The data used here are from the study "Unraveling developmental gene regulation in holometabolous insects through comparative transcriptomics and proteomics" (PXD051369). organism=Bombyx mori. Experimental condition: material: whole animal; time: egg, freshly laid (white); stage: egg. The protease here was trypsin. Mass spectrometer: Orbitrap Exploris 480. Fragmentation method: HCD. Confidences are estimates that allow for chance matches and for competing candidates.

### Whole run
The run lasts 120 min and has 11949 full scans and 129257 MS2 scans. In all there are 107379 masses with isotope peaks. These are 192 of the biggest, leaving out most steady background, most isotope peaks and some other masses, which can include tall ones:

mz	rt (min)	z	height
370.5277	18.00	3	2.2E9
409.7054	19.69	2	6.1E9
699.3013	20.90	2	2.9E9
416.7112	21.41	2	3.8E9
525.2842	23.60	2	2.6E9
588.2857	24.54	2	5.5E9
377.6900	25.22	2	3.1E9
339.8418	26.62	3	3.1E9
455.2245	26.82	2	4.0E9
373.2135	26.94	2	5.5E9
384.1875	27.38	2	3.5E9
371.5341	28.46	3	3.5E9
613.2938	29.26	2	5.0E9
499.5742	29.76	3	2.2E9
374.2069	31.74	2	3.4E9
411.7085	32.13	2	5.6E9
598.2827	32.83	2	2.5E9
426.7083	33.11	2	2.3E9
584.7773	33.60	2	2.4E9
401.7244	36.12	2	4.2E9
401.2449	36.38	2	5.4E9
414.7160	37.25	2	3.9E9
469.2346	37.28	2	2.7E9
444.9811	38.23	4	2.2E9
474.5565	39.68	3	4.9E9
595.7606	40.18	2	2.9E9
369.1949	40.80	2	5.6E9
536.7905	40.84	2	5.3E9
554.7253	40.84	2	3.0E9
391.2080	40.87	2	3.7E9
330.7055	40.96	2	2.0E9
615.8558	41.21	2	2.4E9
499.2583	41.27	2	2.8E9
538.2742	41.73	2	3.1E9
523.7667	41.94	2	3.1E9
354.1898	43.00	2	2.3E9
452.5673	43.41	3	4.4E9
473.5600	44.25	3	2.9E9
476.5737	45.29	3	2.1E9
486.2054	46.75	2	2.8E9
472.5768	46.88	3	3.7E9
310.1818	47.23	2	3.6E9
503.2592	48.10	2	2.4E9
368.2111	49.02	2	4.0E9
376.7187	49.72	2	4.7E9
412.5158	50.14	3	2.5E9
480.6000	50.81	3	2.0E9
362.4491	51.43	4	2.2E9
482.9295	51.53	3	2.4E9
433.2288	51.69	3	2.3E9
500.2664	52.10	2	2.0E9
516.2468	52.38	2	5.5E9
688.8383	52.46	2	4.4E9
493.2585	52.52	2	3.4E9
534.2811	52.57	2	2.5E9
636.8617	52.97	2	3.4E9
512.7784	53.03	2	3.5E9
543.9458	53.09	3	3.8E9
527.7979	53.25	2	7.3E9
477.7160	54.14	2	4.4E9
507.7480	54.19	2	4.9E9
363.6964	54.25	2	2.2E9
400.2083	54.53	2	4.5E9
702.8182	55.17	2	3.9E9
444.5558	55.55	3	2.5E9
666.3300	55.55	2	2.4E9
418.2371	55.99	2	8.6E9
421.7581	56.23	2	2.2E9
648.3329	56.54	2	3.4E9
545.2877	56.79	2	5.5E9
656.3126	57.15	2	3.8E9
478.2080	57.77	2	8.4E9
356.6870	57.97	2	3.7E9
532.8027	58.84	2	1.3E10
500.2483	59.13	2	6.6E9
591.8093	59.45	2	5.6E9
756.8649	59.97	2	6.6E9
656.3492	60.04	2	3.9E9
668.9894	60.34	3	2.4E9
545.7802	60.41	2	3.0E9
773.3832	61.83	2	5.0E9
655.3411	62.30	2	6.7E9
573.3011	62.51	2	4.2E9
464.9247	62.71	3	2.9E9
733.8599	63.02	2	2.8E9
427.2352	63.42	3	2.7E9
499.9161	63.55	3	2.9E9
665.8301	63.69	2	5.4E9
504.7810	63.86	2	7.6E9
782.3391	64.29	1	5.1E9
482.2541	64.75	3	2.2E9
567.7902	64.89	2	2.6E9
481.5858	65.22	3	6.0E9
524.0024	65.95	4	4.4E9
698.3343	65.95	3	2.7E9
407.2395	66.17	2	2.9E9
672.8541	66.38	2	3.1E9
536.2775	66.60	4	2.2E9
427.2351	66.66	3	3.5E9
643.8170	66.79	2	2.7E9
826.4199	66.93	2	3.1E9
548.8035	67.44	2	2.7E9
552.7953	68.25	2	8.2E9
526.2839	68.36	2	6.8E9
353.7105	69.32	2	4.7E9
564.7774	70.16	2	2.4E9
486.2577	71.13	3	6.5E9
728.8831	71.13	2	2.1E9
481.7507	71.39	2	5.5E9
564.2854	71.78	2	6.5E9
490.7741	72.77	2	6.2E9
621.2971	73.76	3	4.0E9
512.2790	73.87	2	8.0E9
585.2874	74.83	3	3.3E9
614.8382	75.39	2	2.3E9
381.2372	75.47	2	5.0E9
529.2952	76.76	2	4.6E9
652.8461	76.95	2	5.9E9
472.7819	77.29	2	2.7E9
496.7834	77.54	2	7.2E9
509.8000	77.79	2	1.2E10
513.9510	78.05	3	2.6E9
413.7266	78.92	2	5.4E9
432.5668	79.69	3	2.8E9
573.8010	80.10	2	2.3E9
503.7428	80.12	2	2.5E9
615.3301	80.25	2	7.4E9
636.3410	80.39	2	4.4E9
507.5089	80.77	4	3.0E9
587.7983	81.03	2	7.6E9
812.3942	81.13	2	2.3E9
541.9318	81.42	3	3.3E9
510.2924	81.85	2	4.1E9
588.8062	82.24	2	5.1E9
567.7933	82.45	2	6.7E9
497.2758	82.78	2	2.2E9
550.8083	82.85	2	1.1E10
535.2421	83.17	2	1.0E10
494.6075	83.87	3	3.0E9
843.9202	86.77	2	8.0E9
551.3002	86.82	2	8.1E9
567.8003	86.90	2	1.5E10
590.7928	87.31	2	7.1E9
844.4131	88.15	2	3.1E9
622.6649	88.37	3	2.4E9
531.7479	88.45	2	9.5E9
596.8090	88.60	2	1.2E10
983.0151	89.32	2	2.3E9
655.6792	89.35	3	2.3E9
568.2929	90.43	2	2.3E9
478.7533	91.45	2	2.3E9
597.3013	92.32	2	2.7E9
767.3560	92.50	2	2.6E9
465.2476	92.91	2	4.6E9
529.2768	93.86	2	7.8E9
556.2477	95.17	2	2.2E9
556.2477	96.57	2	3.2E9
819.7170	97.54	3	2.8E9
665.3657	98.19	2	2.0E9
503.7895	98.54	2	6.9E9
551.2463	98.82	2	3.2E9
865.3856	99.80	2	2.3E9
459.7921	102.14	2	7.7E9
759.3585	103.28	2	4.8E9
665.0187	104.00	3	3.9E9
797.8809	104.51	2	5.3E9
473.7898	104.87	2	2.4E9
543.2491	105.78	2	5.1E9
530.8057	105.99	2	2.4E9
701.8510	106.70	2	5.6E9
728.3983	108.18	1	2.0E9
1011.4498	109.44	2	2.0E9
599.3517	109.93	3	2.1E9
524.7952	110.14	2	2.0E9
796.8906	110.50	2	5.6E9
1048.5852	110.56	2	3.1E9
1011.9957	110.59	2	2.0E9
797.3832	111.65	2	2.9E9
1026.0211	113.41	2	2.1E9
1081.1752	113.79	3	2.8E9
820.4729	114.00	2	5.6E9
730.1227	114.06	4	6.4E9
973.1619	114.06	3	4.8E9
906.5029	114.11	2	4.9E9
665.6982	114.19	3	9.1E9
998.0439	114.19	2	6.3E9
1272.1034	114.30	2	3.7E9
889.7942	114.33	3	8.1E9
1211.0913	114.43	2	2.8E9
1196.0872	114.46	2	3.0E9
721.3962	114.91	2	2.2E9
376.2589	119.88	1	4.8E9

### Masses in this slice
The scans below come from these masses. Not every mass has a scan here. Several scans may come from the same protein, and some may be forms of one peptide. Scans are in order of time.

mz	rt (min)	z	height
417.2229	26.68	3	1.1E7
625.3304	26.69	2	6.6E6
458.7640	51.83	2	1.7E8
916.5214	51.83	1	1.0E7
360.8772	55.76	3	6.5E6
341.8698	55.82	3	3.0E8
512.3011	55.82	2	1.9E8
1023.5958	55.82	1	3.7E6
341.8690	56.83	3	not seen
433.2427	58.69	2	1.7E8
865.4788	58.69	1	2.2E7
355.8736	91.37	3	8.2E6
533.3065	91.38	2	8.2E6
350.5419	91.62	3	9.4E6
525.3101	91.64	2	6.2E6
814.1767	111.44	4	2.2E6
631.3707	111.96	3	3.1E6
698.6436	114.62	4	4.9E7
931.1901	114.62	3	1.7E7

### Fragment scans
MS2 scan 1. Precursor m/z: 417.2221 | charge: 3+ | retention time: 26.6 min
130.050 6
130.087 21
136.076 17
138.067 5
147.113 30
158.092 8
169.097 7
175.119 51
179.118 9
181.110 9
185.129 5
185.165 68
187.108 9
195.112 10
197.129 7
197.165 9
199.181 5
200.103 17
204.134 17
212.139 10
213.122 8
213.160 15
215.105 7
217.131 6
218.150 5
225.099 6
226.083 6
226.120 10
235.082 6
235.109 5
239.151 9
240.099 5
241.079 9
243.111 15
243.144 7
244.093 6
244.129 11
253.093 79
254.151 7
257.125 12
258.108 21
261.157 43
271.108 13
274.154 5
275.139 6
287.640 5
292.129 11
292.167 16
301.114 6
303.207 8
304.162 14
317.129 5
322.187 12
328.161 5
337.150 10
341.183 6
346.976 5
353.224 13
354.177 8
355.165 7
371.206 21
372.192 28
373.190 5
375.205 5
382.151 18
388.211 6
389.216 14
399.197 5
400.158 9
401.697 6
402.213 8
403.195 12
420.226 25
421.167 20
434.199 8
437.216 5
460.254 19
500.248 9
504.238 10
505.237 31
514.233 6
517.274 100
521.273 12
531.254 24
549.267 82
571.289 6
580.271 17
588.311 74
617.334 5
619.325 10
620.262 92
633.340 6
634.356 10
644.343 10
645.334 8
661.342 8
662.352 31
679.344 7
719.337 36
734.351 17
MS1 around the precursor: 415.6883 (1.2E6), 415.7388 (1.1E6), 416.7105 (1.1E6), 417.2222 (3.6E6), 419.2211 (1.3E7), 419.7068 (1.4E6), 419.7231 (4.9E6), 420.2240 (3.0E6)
Shortlist:
#1 KYQELAGAQNK - very strong, 99%
From: Elongation factor 1-gamma (692391, A0A8R2DL95)
Ion assignments: 147.11: y(1), 261.16: y(2), 389.22: y(3), 195.11: y(3)(2+), 460.25: y(4), 517.27: y(5), 588.31: y(6), 292.17: b(2), 420.23: b(3), 549.27: b(4), 275.14: b(4)(2+), 662.35: b(5), 130.09: y(1)-17, 243.14: y(2)-18, 244.13: y(2)-17, 371.21: y(3)-18, 372.19: y(3)-17, 500.25: y(5)-17, 571.29: y(6)-17, 274.15: b(2)-18, 402.21: b(3)-18, 403.20: b(3)-17, 531.25: b(4)-18, 644.34: b(5)-18, 521.27: a(4), 634.36: a(5), 200.10: internal AGA, 257.13: internal GAQ, 328.16: internal AGAQ, 136.08: Y immonium

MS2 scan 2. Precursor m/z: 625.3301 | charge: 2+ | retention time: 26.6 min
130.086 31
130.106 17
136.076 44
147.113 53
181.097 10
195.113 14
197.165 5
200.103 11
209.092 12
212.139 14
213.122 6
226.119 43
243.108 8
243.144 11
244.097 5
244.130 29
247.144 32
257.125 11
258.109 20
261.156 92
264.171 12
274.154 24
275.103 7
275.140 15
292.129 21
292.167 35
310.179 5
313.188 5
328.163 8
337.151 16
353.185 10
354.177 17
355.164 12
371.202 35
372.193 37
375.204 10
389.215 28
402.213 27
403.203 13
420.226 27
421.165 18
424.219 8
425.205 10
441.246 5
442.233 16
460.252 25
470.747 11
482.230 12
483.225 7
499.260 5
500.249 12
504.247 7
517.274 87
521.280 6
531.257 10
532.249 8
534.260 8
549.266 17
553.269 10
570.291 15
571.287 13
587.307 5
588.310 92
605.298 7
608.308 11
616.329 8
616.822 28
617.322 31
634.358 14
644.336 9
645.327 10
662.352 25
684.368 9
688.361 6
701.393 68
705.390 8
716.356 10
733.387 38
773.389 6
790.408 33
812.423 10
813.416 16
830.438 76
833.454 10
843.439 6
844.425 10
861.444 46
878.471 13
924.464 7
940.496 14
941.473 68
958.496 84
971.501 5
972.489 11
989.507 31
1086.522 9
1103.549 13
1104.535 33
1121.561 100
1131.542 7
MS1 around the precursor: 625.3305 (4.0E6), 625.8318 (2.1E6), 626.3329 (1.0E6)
The same neutral mass as scan 1, in a different charge state and at about the same time. The peaks in common include that scan's b(4), b(5), y(1), y(2), y(3), y(4), y(5) and y(6).
Shortlist:
#1 KYQELAGAQNK - very strong, 99%
From: Elongation factor 1-gamma (692391, A0A8R2DL95)
Ion assignments: 147.11: y(1), 261.16: y(2), 389.22: y(3), 460.25: y(4), 517.27: y(5), 588.31: y(6), 701.39: y(7), 830.44: y(8), 958.50: y(9), 1121.56: y(10), 292.17: b(2), 420.23: b(3), 549.27: b(4), 662.35: b(5), 733.39: b(6), 790.41: b(7), 861.44: b(8), 989.51: b(9), 1103.55: b(10), 130.09: y(1)-17, 243.14: y(2)-18, 244.13: y(2)-17, 371.20: y(3)-18, 372.19: y(3)-17, 500.25: y(5)-17, 571.29: y(6)-17, 684.37: y(7)-17, 812.42: y(8)-18, 813.42: y(8)-17, 941.47: y(9)-17, 470.75: y(9)-18(2+), 1104.54: y(10)-17, 274.15: b(2)-18, 275.14: b(2)-17, 402.21: b(3)-18, 531.26: b(4)-18, 644.34: b(5)-18, 645.33: b(5)-17, 716.36: b(6)-17, 773.39: b(7)-17, 843.44: b(8)-18, 844.43: b(8)-17, 971.50: b(9)-18, 972.49: b(9)-17, 1086.52: b(10)-17, 264.17: a(2), 634.36: a(5), 705.39: a(6), 833.45: a(8), 616.33: parent-18(2+), 616.82: parent-17(2+), 200.10: internal AQ, 243.11: internal QN, 257.13: internal GAQ, 258.11: internal QE, 292.13: internal YQ, 313.19: internal LAGA, 328.16: internal AGAQ, 442.23: internal QELA, 534.26: internal YQEL, 136.08: Y immonium, 617.32: parent-17(2+) M+1

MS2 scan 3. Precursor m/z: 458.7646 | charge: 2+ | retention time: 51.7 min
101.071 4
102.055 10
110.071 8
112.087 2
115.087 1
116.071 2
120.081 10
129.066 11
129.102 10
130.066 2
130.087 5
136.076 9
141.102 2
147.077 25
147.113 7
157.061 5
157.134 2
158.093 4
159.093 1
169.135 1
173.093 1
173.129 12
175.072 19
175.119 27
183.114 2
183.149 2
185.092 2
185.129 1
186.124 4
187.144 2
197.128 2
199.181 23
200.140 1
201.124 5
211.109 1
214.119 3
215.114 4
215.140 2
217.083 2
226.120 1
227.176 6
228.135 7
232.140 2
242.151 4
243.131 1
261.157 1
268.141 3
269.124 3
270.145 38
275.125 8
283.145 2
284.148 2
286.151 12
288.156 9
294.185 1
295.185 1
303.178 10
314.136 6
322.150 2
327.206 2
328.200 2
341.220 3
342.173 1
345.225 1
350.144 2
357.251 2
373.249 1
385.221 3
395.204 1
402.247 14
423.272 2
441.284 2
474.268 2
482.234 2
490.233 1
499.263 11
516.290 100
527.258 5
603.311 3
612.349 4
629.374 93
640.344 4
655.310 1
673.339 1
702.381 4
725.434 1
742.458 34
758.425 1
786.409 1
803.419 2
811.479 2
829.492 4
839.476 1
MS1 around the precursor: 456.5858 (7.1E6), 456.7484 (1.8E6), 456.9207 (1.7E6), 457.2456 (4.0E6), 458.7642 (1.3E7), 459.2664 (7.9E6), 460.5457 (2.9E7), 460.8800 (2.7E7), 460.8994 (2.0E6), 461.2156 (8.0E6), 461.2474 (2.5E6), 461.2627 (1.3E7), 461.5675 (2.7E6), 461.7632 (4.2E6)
Shortlist:
#1 SSLINVQR - very strong, 99%
From: Elongation factor 1-gamma (692391, A0A8R2DL95)
Ion assignments: 175.12: y(1), 303.18: y(2), 402.25: y(3), 516.29: y(4), 629.37: y(5), 742.46: y(6), 829.49: y(7), 175.07: b(2), 288.16: b(3), 158.09: y(1)-17, 286.15: y(2)-17, 385.22: y(3)-17, 499.26: y(4)-17, 612.35: y(5)-17, 725.43: y(6)-17, 811.48: y(7)-18, 157.06: b(2)-18, 270.15: b(3)-18, 147.08: a(2), 173.13: internal SL-28, 183.11: internal SL-18, 186.12: internal NV-28, 199.18: internal LI-28, 200.14: internal IN-28, 201.12: internal SL, 214.12: internal NV, 227.18: internal LI, 228.14: internal IN, 327.21: internal INV, 341.22: internal LIN, 101.07: Q immonium, 112.09: R-17 immonium

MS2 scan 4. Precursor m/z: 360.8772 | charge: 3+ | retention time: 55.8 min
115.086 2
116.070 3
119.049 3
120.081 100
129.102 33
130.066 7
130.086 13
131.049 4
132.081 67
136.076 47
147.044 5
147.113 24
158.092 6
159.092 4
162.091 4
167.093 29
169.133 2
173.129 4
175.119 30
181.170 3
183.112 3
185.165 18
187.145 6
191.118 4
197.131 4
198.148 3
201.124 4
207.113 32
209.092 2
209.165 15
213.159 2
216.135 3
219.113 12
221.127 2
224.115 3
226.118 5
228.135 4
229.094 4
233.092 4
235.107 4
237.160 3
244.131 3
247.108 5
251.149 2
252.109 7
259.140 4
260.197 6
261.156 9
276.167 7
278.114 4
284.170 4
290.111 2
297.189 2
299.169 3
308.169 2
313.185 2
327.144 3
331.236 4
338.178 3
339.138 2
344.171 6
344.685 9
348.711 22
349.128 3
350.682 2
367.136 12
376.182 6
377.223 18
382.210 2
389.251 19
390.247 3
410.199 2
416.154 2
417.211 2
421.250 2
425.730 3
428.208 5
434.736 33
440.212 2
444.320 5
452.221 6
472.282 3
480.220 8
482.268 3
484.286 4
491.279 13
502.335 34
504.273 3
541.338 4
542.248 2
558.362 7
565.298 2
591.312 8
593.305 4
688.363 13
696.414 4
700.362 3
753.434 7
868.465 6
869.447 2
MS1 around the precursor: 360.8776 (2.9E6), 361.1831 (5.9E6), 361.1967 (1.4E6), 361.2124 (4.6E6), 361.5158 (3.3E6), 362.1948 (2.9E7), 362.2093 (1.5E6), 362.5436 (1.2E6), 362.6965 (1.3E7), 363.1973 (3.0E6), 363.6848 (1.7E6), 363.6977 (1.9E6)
Shortlist:
#1 VLDGH[Carbamidomethyl]LLTR - strong, 90%
From: Elongation factor 1-gamma (692391, A0A8R2DL95)
Ion assignments: 175.12: y(1), 276.17: y(2), 389.25: y(3), 502.34: y(4), 696.41: y(5), 348.71: y(5)(2+), 753.43: y(6), 377.22: y(6)(2+), 868.47: y(7), 434.74: y(7)(2+), 491.28: y(8)(2+), 213.16: b(2), 158.09: y(1)-17, 259.14: y(2)-17, 425.73: y(7)-18(2+), 482.27: y(8)-18(2+), 185.17: a(2), 367.14: internal DGH[Carbamidomethyl], 480.22: internal LDGH[Carbamidomethyl]

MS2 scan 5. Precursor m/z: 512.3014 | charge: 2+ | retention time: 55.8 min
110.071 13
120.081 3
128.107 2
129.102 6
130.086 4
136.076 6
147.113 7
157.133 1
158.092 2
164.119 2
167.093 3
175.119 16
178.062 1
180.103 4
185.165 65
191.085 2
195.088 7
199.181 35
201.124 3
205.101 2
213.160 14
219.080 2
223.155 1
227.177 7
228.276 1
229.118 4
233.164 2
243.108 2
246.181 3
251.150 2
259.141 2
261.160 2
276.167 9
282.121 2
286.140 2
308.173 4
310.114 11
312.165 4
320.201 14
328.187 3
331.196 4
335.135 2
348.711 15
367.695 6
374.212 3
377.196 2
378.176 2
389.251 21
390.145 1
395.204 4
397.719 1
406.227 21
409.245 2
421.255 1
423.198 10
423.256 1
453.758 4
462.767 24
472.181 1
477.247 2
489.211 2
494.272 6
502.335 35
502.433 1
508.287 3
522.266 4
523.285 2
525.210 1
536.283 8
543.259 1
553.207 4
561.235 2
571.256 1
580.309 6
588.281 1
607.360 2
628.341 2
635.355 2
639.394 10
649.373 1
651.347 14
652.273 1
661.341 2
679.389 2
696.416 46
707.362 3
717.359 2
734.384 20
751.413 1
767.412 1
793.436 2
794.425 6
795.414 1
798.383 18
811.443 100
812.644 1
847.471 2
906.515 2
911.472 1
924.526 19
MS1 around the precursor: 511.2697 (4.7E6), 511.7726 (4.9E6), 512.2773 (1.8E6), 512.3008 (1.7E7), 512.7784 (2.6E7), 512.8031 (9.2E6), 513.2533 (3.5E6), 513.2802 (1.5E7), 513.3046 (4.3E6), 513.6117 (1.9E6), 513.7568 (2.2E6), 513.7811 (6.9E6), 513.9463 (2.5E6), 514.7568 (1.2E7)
Against scan 4, the neutral mass is about 57.02 Da lighter. The peaks in common include that scan's b(2), y(1), y(2), y(3) and y(4). Shifted by that mass, divided by the ion's charge: that scan's y(5) to 639.39, y(5)(2+) to 320.20, y(6) to 696.42, y(6)(2+) to 348.71, y(7) to 811.44.
Shortlist:
#1 VLDGHLLTR - very strong, 99%
From: Elongation factor 1-gamma (692391, A0A8R2DL95)
Ion assignments: 175.12: y(1), 276.17: y(2), 389.25: y(3), 502.34: y(4), 639.39: y(5), 320.20: y(5)(2+), 696.42: y(6), 348.71: y(6)(2+), 811.44: y(7), 406.23: y(7)(2+), 924.53: y(8), 462.77: y(8)(2+), 213.16: b(2), 328.19: b(3), 522.27: b(5), 635.36: b(6), 158.09: y(1)-17, 259.14: y(2)-17, 679.39: y(6)-17, 793.44: y(7)-18, 906.52: y(8)-18, 453.76: y(8)-18(2+), 185.17: a(2), 494.27: a(5), 607.36: a(6), 167.09: internal GH-28, 195.09: internal GH, 201.12: internal LD-28, 223.16: internal HL-28, 229.12: internal LD, 251.15: internal HL, 286.14: internal LDG, 308.17: internal GHL, 310.11: internal DGH, 421.26: internal GHLL, 423.20: internal LDGH, 110.07: H immonium
Likely interfering peptide: LIM[Oxidation]AGNYVK [z=2] - 147.11: y(1), 227.18: b(2), 246.18: y(2), 374.21: b(3), 409.25: y(3), 523.29: y(4), 580.31: y(5), 651.35: y(6), 798.38: y(7), 911.47: y(8)

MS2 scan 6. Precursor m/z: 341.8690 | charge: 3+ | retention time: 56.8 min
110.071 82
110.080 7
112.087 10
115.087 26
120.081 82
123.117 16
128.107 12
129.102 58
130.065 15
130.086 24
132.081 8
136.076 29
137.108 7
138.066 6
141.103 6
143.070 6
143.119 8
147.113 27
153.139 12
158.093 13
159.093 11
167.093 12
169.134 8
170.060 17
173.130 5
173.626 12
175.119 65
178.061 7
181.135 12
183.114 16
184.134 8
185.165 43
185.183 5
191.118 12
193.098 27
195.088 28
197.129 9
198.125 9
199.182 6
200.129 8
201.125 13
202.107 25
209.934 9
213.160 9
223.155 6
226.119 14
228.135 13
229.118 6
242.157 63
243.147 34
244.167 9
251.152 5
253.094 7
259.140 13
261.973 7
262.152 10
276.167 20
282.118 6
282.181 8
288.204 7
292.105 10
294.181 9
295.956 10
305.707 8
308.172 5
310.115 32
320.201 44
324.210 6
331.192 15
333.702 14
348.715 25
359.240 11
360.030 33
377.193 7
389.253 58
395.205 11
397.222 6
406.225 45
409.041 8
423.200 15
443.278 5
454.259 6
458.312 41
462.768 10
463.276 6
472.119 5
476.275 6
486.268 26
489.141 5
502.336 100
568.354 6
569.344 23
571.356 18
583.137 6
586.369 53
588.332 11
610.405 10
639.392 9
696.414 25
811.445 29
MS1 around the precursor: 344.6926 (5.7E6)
Same neutral mass as scan 5, at another charge. Shared peaks include scan 5's y(4), y(5), y(5)(2+), y(6), y(6)(2+), y(7), y(7)(2+) and y(8)(2+).
Shortlist:
#1 VLDGHLLTR - very strong, 99%
From: Elongation factor 1-gamma (692391, A0A8R2DL95)
Ion assignments: 175.12: y(1), 276.17: y(2), 389.25: y(3), 502.34: y(4), 639.39: y(5), 320.20: y(5)(2+), 696.41: y(6), 348.72: y(6)(2+), 811.45: y(7), 406.23: y(7)(2+), 462.77: y(8)(2+), 213.16: b(2), 158.09: y(1)-17, 259.14: y(2)-17, 397.22: y(7)-18(2+), 454.26: y(8)-17(2+), 185.17: a(2), 308.17: internal GHL, 310.12: internal DGH, 423.20: internal LDGH, 110.07: H immonium, 112.09: R-17 immonium

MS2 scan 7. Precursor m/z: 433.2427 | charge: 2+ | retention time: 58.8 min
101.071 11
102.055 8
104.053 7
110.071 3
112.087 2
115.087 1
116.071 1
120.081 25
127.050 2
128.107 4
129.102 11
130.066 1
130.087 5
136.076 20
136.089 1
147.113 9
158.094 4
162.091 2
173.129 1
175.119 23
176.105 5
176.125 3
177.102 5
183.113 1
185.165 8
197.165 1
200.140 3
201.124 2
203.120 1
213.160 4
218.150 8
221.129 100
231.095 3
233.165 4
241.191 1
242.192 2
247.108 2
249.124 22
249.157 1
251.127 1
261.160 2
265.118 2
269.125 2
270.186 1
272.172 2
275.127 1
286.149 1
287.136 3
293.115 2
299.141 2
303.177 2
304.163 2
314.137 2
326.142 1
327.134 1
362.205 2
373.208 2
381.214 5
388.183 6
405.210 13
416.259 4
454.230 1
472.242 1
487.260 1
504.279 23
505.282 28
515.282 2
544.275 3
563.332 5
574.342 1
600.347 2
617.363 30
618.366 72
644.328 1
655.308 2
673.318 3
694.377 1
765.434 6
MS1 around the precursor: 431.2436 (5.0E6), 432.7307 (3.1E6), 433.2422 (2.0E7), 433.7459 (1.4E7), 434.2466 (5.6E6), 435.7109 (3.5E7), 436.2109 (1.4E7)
Shortlist:
#1 TFLVTER - very strong, 99%
From: Elongation factor 1-gamma (692391, A0A8R2DL95)
Ion assignments: 175.12: y(1), 304.16: y(2), 405.21: y(3), 504.28: y(4), 617.36: y(5), 249.12: b(2), 362.21: b(3), 158.09: y(1)-17, 286.15: y(2)-18, 287.14: y(2)-17, 388.18: y(3)-17, 221.13: a(2), 173.13: internal VT-28, 183.11: internal VT-18, 185.17: internal LV-28, 201.12: internal VT, 213.16: internal LV, 233.17: internal FL-28, 261.16: internal FL, 102.06: E immonium, 112.09: R-17 immonium, 120.08: F immonium
Likely interfering peptide: AKIDSLEYYAK [z=3] - 147.11: y(1), 200.14: b(2), 218.15: y(2), 381.21: y(3), 515.28: b(5), 544.28: y(4), 673.32: y(5)

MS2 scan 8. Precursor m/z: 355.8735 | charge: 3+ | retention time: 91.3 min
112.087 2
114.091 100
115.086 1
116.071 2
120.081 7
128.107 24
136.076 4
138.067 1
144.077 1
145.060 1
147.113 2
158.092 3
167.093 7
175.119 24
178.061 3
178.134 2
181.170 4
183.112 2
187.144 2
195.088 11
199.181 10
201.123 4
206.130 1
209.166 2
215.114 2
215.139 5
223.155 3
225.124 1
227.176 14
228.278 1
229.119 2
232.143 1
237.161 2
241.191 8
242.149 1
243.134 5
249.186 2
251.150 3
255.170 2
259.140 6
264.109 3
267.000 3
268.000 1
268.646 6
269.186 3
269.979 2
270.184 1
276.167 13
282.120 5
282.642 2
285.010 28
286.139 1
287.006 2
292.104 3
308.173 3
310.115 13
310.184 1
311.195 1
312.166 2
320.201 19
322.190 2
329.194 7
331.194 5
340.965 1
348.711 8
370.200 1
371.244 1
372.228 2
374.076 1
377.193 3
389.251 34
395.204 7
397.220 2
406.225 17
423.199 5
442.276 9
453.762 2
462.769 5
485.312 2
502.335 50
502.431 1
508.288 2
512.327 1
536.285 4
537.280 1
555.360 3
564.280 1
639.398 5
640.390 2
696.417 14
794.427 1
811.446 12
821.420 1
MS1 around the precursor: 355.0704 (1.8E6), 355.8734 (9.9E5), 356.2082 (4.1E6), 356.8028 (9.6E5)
Against scan 4, this peptide measures about 15.01 Da lighter. Shared peaks include that scan's y(1), y(2), y(3) and y(4).
Shortlist:
#1 [Acetyl]-VLDGHLLTR - strong, 90%
From: Elongation factor 1-gamma (692391, A0A8R2DL95)
Ion assignments: 175.12: y(1), 276.17: y(2), 389.25: y(3), 502.34: y(4), 639.40: y(5), 320.20: y(5)(2+), 696.42: y(6), 348.71: y(6)(2+), 811.45: y(7), 406.23: y(7)(2+), 462.77: y(8)(2+), 255.17: b(2), 370.20: b(3), 564.28: b(5), 282.64: b(5)(2+), 158.09: y(1)-17, 259.14: y(2)-17, 371.24: y(3)-18, 372.23: y(3)-17, 485.31: y(4)-17, 311.20: y(5)-18(2+), 794.43: y(7)-17, 397.22: y(7)-18(2+), 453.76: y(8)-18(2+), 237.16: b(2)-18, 114.09: a(1), 227.18: a(2), 536.29: a(5), 167.09: internal GH-28, 187.14: internal LT-28, 195.09: internal GH, 201.12: internal LD-28, 215.14: internal LT, 223.16: internal HL-28, 229.12: internal LD, 251.15: internal HL, 286.14: internal LDG, 308.17: internal GHL, 310.12: internal DGH, 423.20: internal LDGH, 112.09: R-17 immonium

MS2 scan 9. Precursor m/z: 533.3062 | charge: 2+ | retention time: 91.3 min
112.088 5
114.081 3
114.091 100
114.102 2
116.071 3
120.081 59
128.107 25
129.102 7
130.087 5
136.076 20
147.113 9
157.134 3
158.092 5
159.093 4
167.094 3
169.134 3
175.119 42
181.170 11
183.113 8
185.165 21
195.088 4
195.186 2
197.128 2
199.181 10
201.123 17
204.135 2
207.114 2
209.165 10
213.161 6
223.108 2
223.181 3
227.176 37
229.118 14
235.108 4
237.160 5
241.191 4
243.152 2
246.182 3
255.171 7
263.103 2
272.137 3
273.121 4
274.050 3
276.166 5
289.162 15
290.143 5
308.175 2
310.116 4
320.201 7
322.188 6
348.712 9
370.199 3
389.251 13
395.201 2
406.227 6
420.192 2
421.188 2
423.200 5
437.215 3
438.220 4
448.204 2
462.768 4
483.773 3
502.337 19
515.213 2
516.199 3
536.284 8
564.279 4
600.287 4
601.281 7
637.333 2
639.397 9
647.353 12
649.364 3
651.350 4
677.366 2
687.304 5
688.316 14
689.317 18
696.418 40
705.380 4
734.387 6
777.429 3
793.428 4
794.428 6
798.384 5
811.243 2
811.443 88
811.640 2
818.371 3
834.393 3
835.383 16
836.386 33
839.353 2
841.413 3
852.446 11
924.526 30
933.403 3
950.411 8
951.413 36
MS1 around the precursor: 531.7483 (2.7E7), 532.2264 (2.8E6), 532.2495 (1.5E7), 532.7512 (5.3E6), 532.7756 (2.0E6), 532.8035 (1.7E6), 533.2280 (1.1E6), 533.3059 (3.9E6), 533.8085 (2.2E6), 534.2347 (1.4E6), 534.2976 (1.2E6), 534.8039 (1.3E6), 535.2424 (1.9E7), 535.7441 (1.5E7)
The same neutral mass as scan 8, in a different charge state and at about the same time. Recurring here: scan 8's y(4), y(5), y(5)(2+), y(6), y(6)(2+), y(7), y(7)(2+) and y(8)(2+).
Shortlist:
#1 [Acetyl]-VLDGHLLTR - strong, 85%
#2 none of these - very weak, 15%
From: Elongation factor 1-gamma (692391, A0A8R2DL95)
Ion assignments: 175.12: y(1), 276.17: y(2), 389.25: y(3), 502.34: y(4), 639.40: y(5), 320.20: y(5)(2+), 696.42: y(6), 348.71: y(6)(2+), 811.44: y(7), 406.23: y(7)(2+), 924.53: y(8), 462.77: y(8)(2+), 255.17: b(2), 370.20: b(3), 564.28: b(5), 677.37: b(6), 158.09: y(1)-17, 793.43: y(7)-18, 237.16: b(2)-18, 114.09: a(1), 227.18: a(2), 536.28: a(5), 649.36: a(6), 167.09: internal GH-28, 195.09: internal GH, 201.12: internal LD-28, 229.12: internal LD, 308.18: internal GHL, 310.12: internal DGH, 423.20: internal LDGH, 112.09: R-17 immonium

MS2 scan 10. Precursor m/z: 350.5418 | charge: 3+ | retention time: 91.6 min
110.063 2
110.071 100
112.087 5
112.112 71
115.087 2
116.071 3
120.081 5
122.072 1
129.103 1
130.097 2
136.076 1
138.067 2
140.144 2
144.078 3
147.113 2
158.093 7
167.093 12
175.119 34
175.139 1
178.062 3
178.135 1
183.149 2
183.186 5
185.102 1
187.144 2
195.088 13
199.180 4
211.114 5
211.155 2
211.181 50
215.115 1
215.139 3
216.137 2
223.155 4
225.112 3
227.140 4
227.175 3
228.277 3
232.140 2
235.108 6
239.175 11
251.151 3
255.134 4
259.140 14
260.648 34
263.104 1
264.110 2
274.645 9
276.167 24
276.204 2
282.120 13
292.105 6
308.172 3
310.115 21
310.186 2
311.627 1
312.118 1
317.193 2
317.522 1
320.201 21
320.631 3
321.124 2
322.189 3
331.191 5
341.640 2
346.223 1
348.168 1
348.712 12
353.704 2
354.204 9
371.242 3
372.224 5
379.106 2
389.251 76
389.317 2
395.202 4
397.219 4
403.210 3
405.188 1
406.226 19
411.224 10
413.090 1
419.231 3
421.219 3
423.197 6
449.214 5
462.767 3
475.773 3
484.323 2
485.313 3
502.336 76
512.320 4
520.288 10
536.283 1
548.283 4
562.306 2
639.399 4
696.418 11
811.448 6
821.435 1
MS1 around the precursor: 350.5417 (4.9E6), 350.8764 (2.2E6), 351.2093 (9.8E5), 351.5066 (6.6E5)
Against scan 5, this peptide measures about 26.02 Da heavier. The peaks in common include that scan's y(4), y(5), y(5)(2+), y(6), y(6)(2+), y(7), y(7)(2+) and y(8)(2+). Shifted by that mass: scan 5's b(2) to 239.18, b(3) to 354.20, b(5) to 548.28.
Shortlist:
#1 [Delta:H(2)C(2)]-VLDGHLLTR - strong, 90%
From: Elongation factor 1-gamma (692391, A0A8R2DL95)
Ion assignments: 175.12: y(1), 276.17: y(2), 389.25: y(3), 502.34: y(4), 639.40: y(5), 320.20: y(5)(2+), 696.42: y(6), 348.71: y(6)(2+), 811.45: y(7), 406.23: y(7)(2+), 462.77: y(8)(2+), 239.18: b(2), 354.20: b(3), 411.22: b(4), 548.28: b(5), 274.65: b(5)(2+), 331.19: b(6)(2+), 158.09: y(1)-17, 259.14: y(2)-17, 371.24: y(3)-18, 372.22: y(3)-17, 484.32: y(4)-18, 485.31: y(4)-17, 397.22: y(7)-18(2+), 211.18: a(2), 520.29: a(5), 167.09: internal GH-28, 187.14: internal LT-28, 195.09: internal GH, 199.18: internal LL-28, 215.14: internal LT, 223.16: internal HL-28, 227.18: internal LL, 251.15: internal HL, 308.17: internal GHL, 310.12: internal DGH, 423.20: internal LDGH, 110.07: H immonium, 112.09: R-17 immonium

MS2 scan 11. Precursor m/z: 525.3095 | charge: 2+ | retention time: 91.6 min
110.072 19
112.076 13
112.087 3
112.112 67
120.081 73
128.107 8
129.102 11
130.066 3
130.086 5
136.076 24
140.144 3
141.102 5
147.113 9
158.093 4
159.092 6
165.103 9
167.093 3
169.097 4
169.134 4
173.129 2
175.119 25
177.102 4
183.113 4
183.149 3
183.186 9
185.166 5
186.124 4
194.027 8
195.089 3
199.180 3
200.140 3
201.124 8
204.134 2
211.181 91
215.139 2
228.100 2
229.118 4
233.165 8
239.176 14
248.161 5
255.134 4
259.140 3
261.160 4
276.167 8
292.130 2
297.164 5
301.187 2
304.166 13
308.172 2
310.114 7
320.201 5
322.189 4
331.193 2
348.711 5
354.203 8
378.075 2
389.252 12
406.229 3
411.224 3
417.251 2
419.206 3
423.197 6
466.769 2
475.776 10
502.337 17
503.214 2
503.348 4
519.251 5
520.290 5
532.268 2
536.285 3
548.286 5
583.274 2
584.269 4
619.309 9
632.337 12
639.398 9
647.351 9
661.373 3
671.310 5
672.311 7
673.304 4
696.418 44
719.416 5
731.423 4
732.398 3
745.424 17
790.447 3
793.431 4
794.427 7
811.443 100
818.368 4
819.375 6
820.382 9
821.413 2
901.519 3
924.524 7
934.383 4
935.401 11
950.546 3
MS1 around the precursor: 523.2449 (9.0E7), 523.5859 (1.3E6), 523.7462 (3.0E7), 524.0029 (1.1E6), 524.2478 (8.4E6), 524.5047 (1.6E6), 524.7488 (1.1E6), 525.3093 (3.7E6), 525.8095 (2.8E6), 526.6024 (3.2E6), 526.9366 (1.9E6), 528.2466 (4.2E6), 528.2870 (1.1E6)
Shortlist:
#1 [Delta:H(2)C(2)]-VLDGHLLTR - weak, 40%
#2 none of these - weak, 60%
From: Elongation factor 1-gamma (692391, A0A8R2DL95), if the peptide is right
Ion assignments: 175.12: y(1), 276.17: y(2), 389.25: y(3), 502.34: y(4), 639.40: y(5), 320.20: y(5)(2+), 696.42: y(6), 348.71: y(6)(2+), 811.44: y(7), 406.23: y(7)(2+), 924.52: y(8), 239.18: b(2), 354.20: b(3), 411.22: b(4), 548.29: b(5), 661.37: b(6), 331.19: b(6)(2+), 158.09: y(1)-17, 259.14: y(2)-17, 793.43: y(7)-18, 794.43: y(7)-17, 211.18: a(2), 520.29: a(5), 167.09: internal GH-28, 195.09: internal GH, 201.12: internal LD-28, 215.14: internal LT, 229.12: internal LD, 308.17: internal GHL, 310.11: internal DGH, 423.20: internal LDGH, 110.07: H immonium, 112.09: R-17 immonium

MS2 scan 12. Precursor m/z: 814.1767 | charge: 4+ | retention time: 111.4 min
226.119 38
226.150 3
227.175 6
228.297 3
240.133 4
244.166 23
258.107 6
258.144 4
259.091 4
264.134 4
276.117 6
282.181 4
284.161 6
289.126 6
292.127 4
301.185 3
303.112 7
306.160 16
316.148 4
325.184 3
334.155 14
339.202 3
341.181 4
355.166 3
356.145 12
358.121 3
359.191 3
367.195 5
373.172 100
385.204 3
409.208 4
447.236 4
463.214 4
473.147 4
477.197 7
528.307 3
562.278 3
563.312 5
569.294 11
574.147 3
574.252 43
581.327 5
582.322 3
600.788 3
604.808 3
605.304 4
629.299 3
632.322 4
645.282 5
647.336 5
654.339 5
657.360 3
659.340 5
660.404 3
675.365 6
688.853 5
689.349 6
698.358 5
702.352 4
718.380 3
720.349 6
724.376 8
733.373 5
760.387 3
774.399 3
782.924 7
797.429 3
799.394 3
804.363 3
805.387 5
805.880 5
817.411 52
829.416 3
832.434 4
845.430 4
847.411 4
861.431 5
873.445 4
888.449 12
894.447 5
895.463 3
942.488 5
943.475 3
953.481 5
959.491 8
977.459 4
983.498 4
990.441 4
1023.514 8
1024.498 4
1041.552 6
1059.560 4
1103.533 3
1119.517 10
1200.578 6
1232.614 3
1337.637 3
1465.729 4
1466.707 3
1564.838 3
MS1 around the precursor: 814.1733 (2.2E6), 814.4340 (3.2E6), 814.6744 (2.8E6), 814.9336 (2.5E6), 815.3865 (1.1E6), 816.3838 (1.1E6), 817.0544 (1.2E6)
Shortlist:
#1 WFLTVAHQPQVSAVVGSLTLC[Carbamidomethyl]AAPPTYDPK - very strong, 99%
From: Elongation factor 1-gamma (692391, A0A8R2DL95)
Ion assignments: 244.17: y(2), 359.19: y(3), 720.35: y(6), 817.41: y(7), 409.21: y(7)(2+), 888.45: y(8), 959.49: y(9), 1119.52: y(10), 1232.61: y(11), 845.43: y(16)(2+), 1023.51: y(20)(2+), 334.16: b(2), 447.24: b(3), 718.38: b(6), 983.50: b(8), 604.81: b(10)(2+), 654.34: b(11)(2+), 733.37: b(13)(2+), 1564.84: b(14), 782.92: b(14)(2+), 341.18: y(3)-18, 605.30: y(5)-18, 702.35: y(6)-18, 799.39: y(7)-18, 316.15: b(2)-18, 688.85: b(12)-18(2+), 689.35: b(12)-17(2+), 724.38: b(13)-18(2+), 774.40: b(14)-17(2+), 895.46: b(17)-18(2+), 1059.56: b(20)-17(2+), 306.16: a(2), 240.13: internal AAP, 258.14: internal VSA, 303.11: internal C[Carbamidomethyl]AA, 367.20: internal APPT, 477.20: internal PTYD, 574.25: internal PPTYD, 582.32: internal PQVSAV

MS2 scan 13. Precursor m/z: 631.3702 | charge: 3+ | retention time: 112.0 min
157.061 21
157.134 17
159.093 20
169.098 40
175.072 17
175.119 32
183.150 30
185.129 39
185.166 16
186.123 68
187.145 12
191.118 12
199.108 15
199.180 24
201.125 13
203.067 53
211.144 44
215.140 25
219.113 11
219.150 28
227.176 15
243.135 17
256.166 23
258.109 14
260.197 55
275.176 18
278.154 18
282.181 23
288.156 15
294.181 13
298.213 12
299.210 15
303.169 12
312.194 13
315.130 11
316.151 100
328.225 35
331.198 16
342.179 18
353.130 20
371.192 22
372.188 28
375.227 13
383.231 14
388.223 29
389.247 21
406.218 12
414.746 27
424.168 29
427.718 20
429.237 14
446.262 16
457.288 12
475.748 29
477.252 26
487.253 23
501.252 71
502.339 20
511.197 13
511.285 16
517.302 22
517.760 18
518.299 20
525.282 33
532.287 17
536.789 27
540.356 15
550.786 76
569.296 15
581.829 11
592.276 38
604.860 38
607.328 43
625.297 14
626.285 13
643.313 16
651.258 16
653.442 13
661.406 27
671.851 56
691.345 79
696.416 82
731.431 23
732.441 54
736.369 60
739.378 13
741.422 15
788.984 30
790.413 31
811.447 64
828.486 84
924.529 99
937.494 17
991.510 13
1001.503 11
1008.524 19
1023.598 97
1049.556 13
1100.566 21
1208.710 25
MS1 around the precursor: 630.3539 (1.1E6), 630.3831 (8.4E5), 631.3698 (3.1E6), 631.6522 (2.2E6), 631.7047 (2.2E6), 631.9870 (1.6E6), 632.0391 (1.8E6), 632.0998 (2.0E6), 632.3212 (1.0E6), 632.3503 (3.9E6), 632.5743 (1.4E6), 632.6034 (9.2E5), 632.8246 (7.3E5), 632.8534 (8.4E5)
Compared with scan 4, the neutral mass is about 811.48 Da heavier. Shared peaks include scan 4's y(1), y(3) and y(4).
Shortlist:
#1 SDLLAALK[Carbamidomethyl]VLDGHLLTR - strong, 90%
From: Elongation factor 1-gamma (692391, A0A8R2DL95)
Ion assignments: 175.12: y(1), 389.25: y(3), 502.34: y(4), 696.42: y(6), 811.45: y(7), 924.53: y(8), 1023.60: y(9), 1208.71: y(10), 604.86: y(10)(2+), 661.41: y(11)(2+), 732.44: y(13)(2+), 788.98: y(14)(2+), 203.07: b(2), 316.15: b(3), 429.24: b(4), 186.12: y(3)-18(2+), 175.07: a(2), 288.16: a(3), 256.17: internal LAA, 298.21: internal LLA, 328.23: internal LLT

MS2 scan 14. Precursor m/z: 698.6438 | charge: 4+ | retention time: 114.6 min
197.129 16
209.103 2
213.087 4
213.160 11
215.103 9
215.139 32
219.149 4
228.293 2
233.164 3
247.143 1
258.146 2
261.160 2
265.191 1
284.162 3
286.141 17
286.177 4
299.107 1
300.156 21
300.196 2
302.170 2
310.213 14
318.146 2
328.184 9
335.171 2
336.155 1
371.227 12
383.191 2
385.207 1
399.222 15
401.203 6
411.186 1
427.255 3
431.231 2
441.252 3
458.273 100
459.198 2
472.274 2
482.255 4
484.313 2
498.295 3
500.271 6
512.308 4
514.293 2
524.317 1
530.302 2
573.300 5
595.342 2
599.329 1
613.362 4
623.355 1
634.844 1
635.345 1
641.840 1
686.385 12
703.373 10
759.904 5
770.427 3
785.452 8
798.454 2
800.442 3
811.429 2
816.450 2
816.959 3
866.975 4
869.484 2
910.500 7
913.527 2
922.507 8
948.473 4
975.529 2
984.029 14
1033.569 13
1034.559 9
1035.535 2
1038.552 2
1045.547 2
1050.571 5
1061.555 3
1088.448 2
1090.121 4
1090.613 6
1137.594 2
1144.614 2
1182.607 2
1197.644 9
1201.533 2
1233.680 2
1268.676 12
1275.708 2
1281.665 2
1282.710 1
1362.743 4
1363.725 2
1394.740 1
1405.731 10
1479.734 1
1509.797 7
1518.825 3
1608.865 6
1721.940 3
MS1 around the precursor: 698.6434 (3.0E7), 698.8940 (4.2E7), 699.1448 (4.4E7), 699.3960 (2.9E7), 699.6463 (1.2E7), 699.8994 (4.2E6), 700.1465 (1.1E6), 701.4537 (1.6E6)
Shortlist:
#1 ITLADVIVFSTLLHAFQHVLDPSVR - very strong, 99%
From: Elongation factor 1-gamma (692391, A0A8R2DL95)
Ion assignments: 458.27: y(4), 573.30: y(5), 686.39: y(6), 785.45: y(7), 922.51: y(8), 1050.57: y(9), 1197.64: y(10), 599.33: y(10)(2+), 1268.68: y(11), 634.84: y(11)(2+), 1405.73: y(12), 703.37: y(12)(2+), 1518.83: y(13), 759.90: y(13)(2+), 816.45: y(14)(2+), 866.98: y(15)(2+), 910.50: y(16)(2+), 984.03: y(17)(2+), 1033.57: y(18)(2+), 1090.12: y(19)(2+), 215.14: b(2), 514.29: b(5), 613.36: b(6), 441.25: y(4)-17, 975.53: y(17)-17(2+), 197.13: b(2)-18, 310.21: b(3)-18, 595.34: b(6)-18, 209.10: internal HA, 213.09: internal DP, 213.16: internal VI, 215.10: internal DV, 219.15: internal VF-28, 247.14: internal VF, 284.16: internal PSV, 286.14: internal ADV, 286.18: internal TLA, 300.16: internal LAD, 302.17: internal STL, 318.15: internal FST-18, 328.18: internal DVI, 336.16: internal FST, 399.22: internal LADV, 401.20: internal TLAD, 427.26: internal DVIV, 635.35: y(11)(2+) M+1, 816.96: y(14)(2+) M+1

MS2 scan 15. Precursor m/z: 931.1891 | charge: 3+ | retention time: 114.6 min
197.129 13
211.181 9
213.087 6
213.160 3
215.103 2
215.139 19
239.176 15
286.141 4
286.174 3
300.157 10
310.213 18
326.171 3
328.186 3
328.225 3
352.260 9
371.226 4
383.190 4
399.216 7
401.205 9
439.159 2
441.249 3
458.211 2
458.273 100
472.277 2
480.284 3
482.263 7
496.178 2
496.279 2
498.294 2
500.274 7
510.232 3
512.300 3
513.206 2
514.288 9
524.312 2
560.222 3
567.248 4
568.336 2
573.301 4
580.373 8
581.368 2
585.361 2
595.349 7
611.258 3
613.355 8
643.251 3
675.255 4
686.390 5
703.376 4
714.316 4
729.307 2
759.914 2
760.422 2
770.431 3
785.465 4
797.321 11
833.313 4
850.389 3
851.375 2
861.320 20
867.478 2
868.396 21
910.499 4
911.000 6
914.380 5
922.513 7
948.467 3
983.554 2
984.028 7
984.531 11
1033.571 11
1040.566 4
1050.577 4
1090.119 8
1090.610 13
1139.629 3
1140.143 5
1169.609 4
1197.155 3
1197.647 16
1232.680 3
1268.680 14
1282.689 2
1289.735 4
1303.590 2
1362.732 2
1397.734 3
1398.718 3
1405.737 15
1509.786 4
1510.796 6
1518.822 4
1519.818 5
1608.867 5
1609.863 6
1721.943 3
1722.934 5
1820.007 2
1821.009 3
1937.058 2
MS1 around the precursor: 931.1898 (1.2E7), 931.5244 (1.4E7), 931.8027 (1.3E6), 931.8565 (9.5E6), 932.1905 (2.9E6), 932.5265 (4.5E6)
Same neutral mass as scan 14, at another charge and at about the same time. Recurring here: that scan's y(12), y(12)(2+), y(13), y(13)(2+), y(16)(2+), y(17)(2+), y(18)(2+) and y(19)(2+).
Shortlist:
#1 ITLADVIVFSTLLHAFQHVLDPSVR - very strong, 99%
From: Elongation factor 1-gamma (692391, A0A8R2DL95)
Ion assignments: 458.27: y(4), 573.30: y(5), 686.39: y(6), 785.47: y(7), 922.51: y(8), 1050.58: y(9), 1197.65: y(10), 1268.68: y(11), 1405.74: y(12), 703.38: y(12)(2+), 1518.82: y(13), 759.91: y(13)(2+), 1820.01: y(16), 910.50: y(16)(2+), 984.03: y(17)(2+), 1033.57: y(18)(2+), 1090.12: y(19)(2+), 1139.63: y(20)(2+), 1197.16: y(21)(2+), 1232.68: y(22)(2+), 215.14: b(2), 328.23: b(3), 514.29: b(5), 613.36: b(6), 441.25: y(4)-17, 197.13: b(2)-18, 310.21: b(3)-18, 496.28: b(5)-18, 595.35: b(6)-18, 585.36: a(6), 213.09: internal DP, 213.16: internal VI, 215.10: internal DV, 286.14: internal ADV, 300.16: internal LAD, 326.17: internal LDP, 328.19: internal DVI, 401.21: internal TLAD, 760.42: y(13)(2+) M+1, 911.00: y(16)(2+) M+1, 984.53: y(17)(2+) M+1, 1519.82: y(13) M+1, 1821.01: y(16) M+1

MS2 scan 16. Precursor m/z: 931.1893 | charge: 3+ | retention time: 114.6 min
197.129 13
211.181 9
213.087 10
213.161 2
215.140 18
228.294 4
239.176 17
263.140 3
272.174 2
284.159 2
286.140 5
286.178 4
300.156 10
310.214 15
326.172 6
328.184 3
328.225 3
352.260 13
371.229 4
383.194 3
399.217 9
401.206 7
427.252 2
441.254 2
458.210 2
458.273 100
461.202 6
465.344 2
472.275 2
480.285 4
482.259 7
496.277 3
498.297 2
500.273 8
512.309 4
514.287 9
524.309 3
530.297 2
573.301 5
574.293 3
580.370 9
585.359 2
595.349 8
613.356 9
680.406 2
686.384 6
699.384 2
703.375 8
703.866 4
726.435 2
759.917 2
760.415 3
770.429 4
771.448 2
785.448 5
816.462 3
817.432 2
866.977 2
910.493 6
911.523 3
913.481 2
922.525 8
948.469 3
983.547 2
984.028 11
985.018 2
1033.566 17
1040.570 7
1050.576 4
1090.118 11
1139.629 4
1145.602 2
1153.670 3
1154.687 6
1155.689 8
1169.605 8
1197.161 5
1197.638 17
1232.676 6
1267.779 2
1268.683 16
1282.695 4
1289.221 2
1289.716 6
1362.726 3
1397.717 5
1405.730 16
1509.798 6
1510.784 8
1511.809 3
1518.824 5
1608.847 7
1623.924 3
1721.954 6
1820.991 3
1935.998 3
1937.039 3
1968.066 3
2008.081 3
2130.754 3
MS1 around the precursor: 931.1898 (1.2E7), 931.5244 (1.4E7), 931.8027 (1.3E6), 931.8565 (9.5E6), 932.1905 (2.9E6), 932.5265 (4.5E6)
Same neutral mass as scan 14, in a different charge state and at about the same time. Recurring here: scan 14's y(13), y(13)(2+), y(14)(2+), y(15)(2+), y(16)(2+), y(17)(2+), y(18)(2+) and y(19)(2+).
Shortlist:
#1 ITLADVIVFSTLLHAFQHVLDPSVR - very strong, 99%
From: Elongation factor 1-gamma (692391, A0A8R2DL95)
Ion assignments: 458.27: y(4), 573.30: y(5), 686.38: y(6), 785.45: y(7), 922.53: y(8), 1050.58: y(9), 1197.64: y(10), 1268.68: y(11), 1405.73: y(12), 703.38: y(12)(2+), 1518.82: y(13), 759.92: y(13)(2+), 816.46: y(14)(2+), 866.98: y(15)(2+), 910.49: y(16)(2+), 984.03: y(17)(2+), 1033.57: y(18)(2+), 1090.12: y(19)(2+), 1139.63: y(20)(2+), 1197.16: y(21)(2+), 1232.68: y(22)(2+), 1289.22: y(23)(2+), 215.14: b(2), 328.23: b(3), 514.29: b(5), 613.36: b(6), 726.44: b(7), 197.13: b(2)-18, 310.21: b(3)-18, 496.28: b(5)-18, 595.35: b(6)-18, 585.36: a(6), 213.09: internal DP, 213.16: internal VI, 284.16: internal PSV, 286.14: internal ADV, 286.18: internal TLA, 300.16: internal LAD, 326.17: internal LDP, 401.21: internal TLAD, 760.42: y(13)(2+) M+1, 1289.72: y(23)(2+) M+1

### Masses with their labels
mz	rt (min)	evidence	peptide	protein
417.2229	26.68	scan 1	KYQELAGAQNK	Elongation factor 1-gamma (A0A8R2DL95)
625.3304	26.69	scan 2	KYQELAGAQNK	Elongation factor 1-gamma (A0A8R2DL95)
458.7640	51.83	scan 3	SSLINVQR	Elongation factor 1-gamma (A0A8R2DL95)
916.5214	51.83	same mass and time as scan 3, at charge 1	SSLINVQR	Elongation factor 1-gamma (A0A8R2DL95)
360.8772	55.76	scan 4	VLDGH[Carbamidomethyl]LLTR	Elongation factor 1-gamma (A0A8R2DL95)
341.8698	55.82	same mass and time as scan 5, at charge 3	VLDGHLLTR	Elongation factor 1-gamma (A0A8R2DL95)
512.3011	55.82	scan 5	VLDGHLLTR	Elongation factor 1-gamma (A0A8R2DL95)
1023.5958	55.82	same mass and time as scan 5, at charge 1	VLDGHLLTR	Elongation factor 1-gamma (A0A8R2DL95)
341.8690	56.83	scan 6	VLDGHLLTR	Elongation factor 1-gamma (A0A8R2DL95)
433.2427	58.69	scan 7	TFLVTER	Elongation factor 1-gamma (A0A8R2DL95)
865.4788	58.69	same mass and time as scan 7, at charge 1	TFLVTER	Elongation factor 1-gamma (A0A8R2DL95)
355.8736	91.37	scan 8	[Acetyl]-VLDGHLLTR	Elongation factor 1-gamma (A0A8R2DL95)
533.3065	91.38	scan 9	[Acetyl]-VLDGHLLTR	Elongation factor 1-gamma (A0A8R2DL95)
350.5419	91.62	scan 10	[Delta:H(2)C(2)]-VLDGHLLTR	Elongation factor 1-gamma (A0A8R2DL95)
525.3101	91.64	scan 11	[Delta:H(2)C(2)]-VLDGHLLTR (only a guess)	Elongation factor 1-gamma (A0A8R2DL95), if the peptide is right
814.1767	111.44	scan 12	WFLTVAHQPQVSAVVGSLTLC[Carbamidomethyl]AAPPTYDPK	Elongation factor 1-gamma (A0A8R2DL95)
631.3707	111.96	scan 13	SDLLAALK[Carbamidomethyl]VLDGHLLTR	Elongation factor 1-gamma (A0A8R2DL95)
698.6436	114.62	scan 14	ITLADVIVFSTLLHAFQHVLDPSVR	Elongation factor 1-gamma (A0A8R2DL95)
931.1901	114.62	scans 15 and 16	ITLADVIVFSTLLHAFQHVLDPSVR	Elongation factor 1-gamma (A0A8R2DL95)

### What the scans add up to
- Scans 1, 2, 3, 4, 5, 6, 7, 8, 9, 10, 12, 13, 14, 15 and 16: 7 peptides of Elongation factor 1-gamma (692391, A0A8R2DL95). These scans cover residues 176-273 of its 468 residues. Scan 11 may belong here too.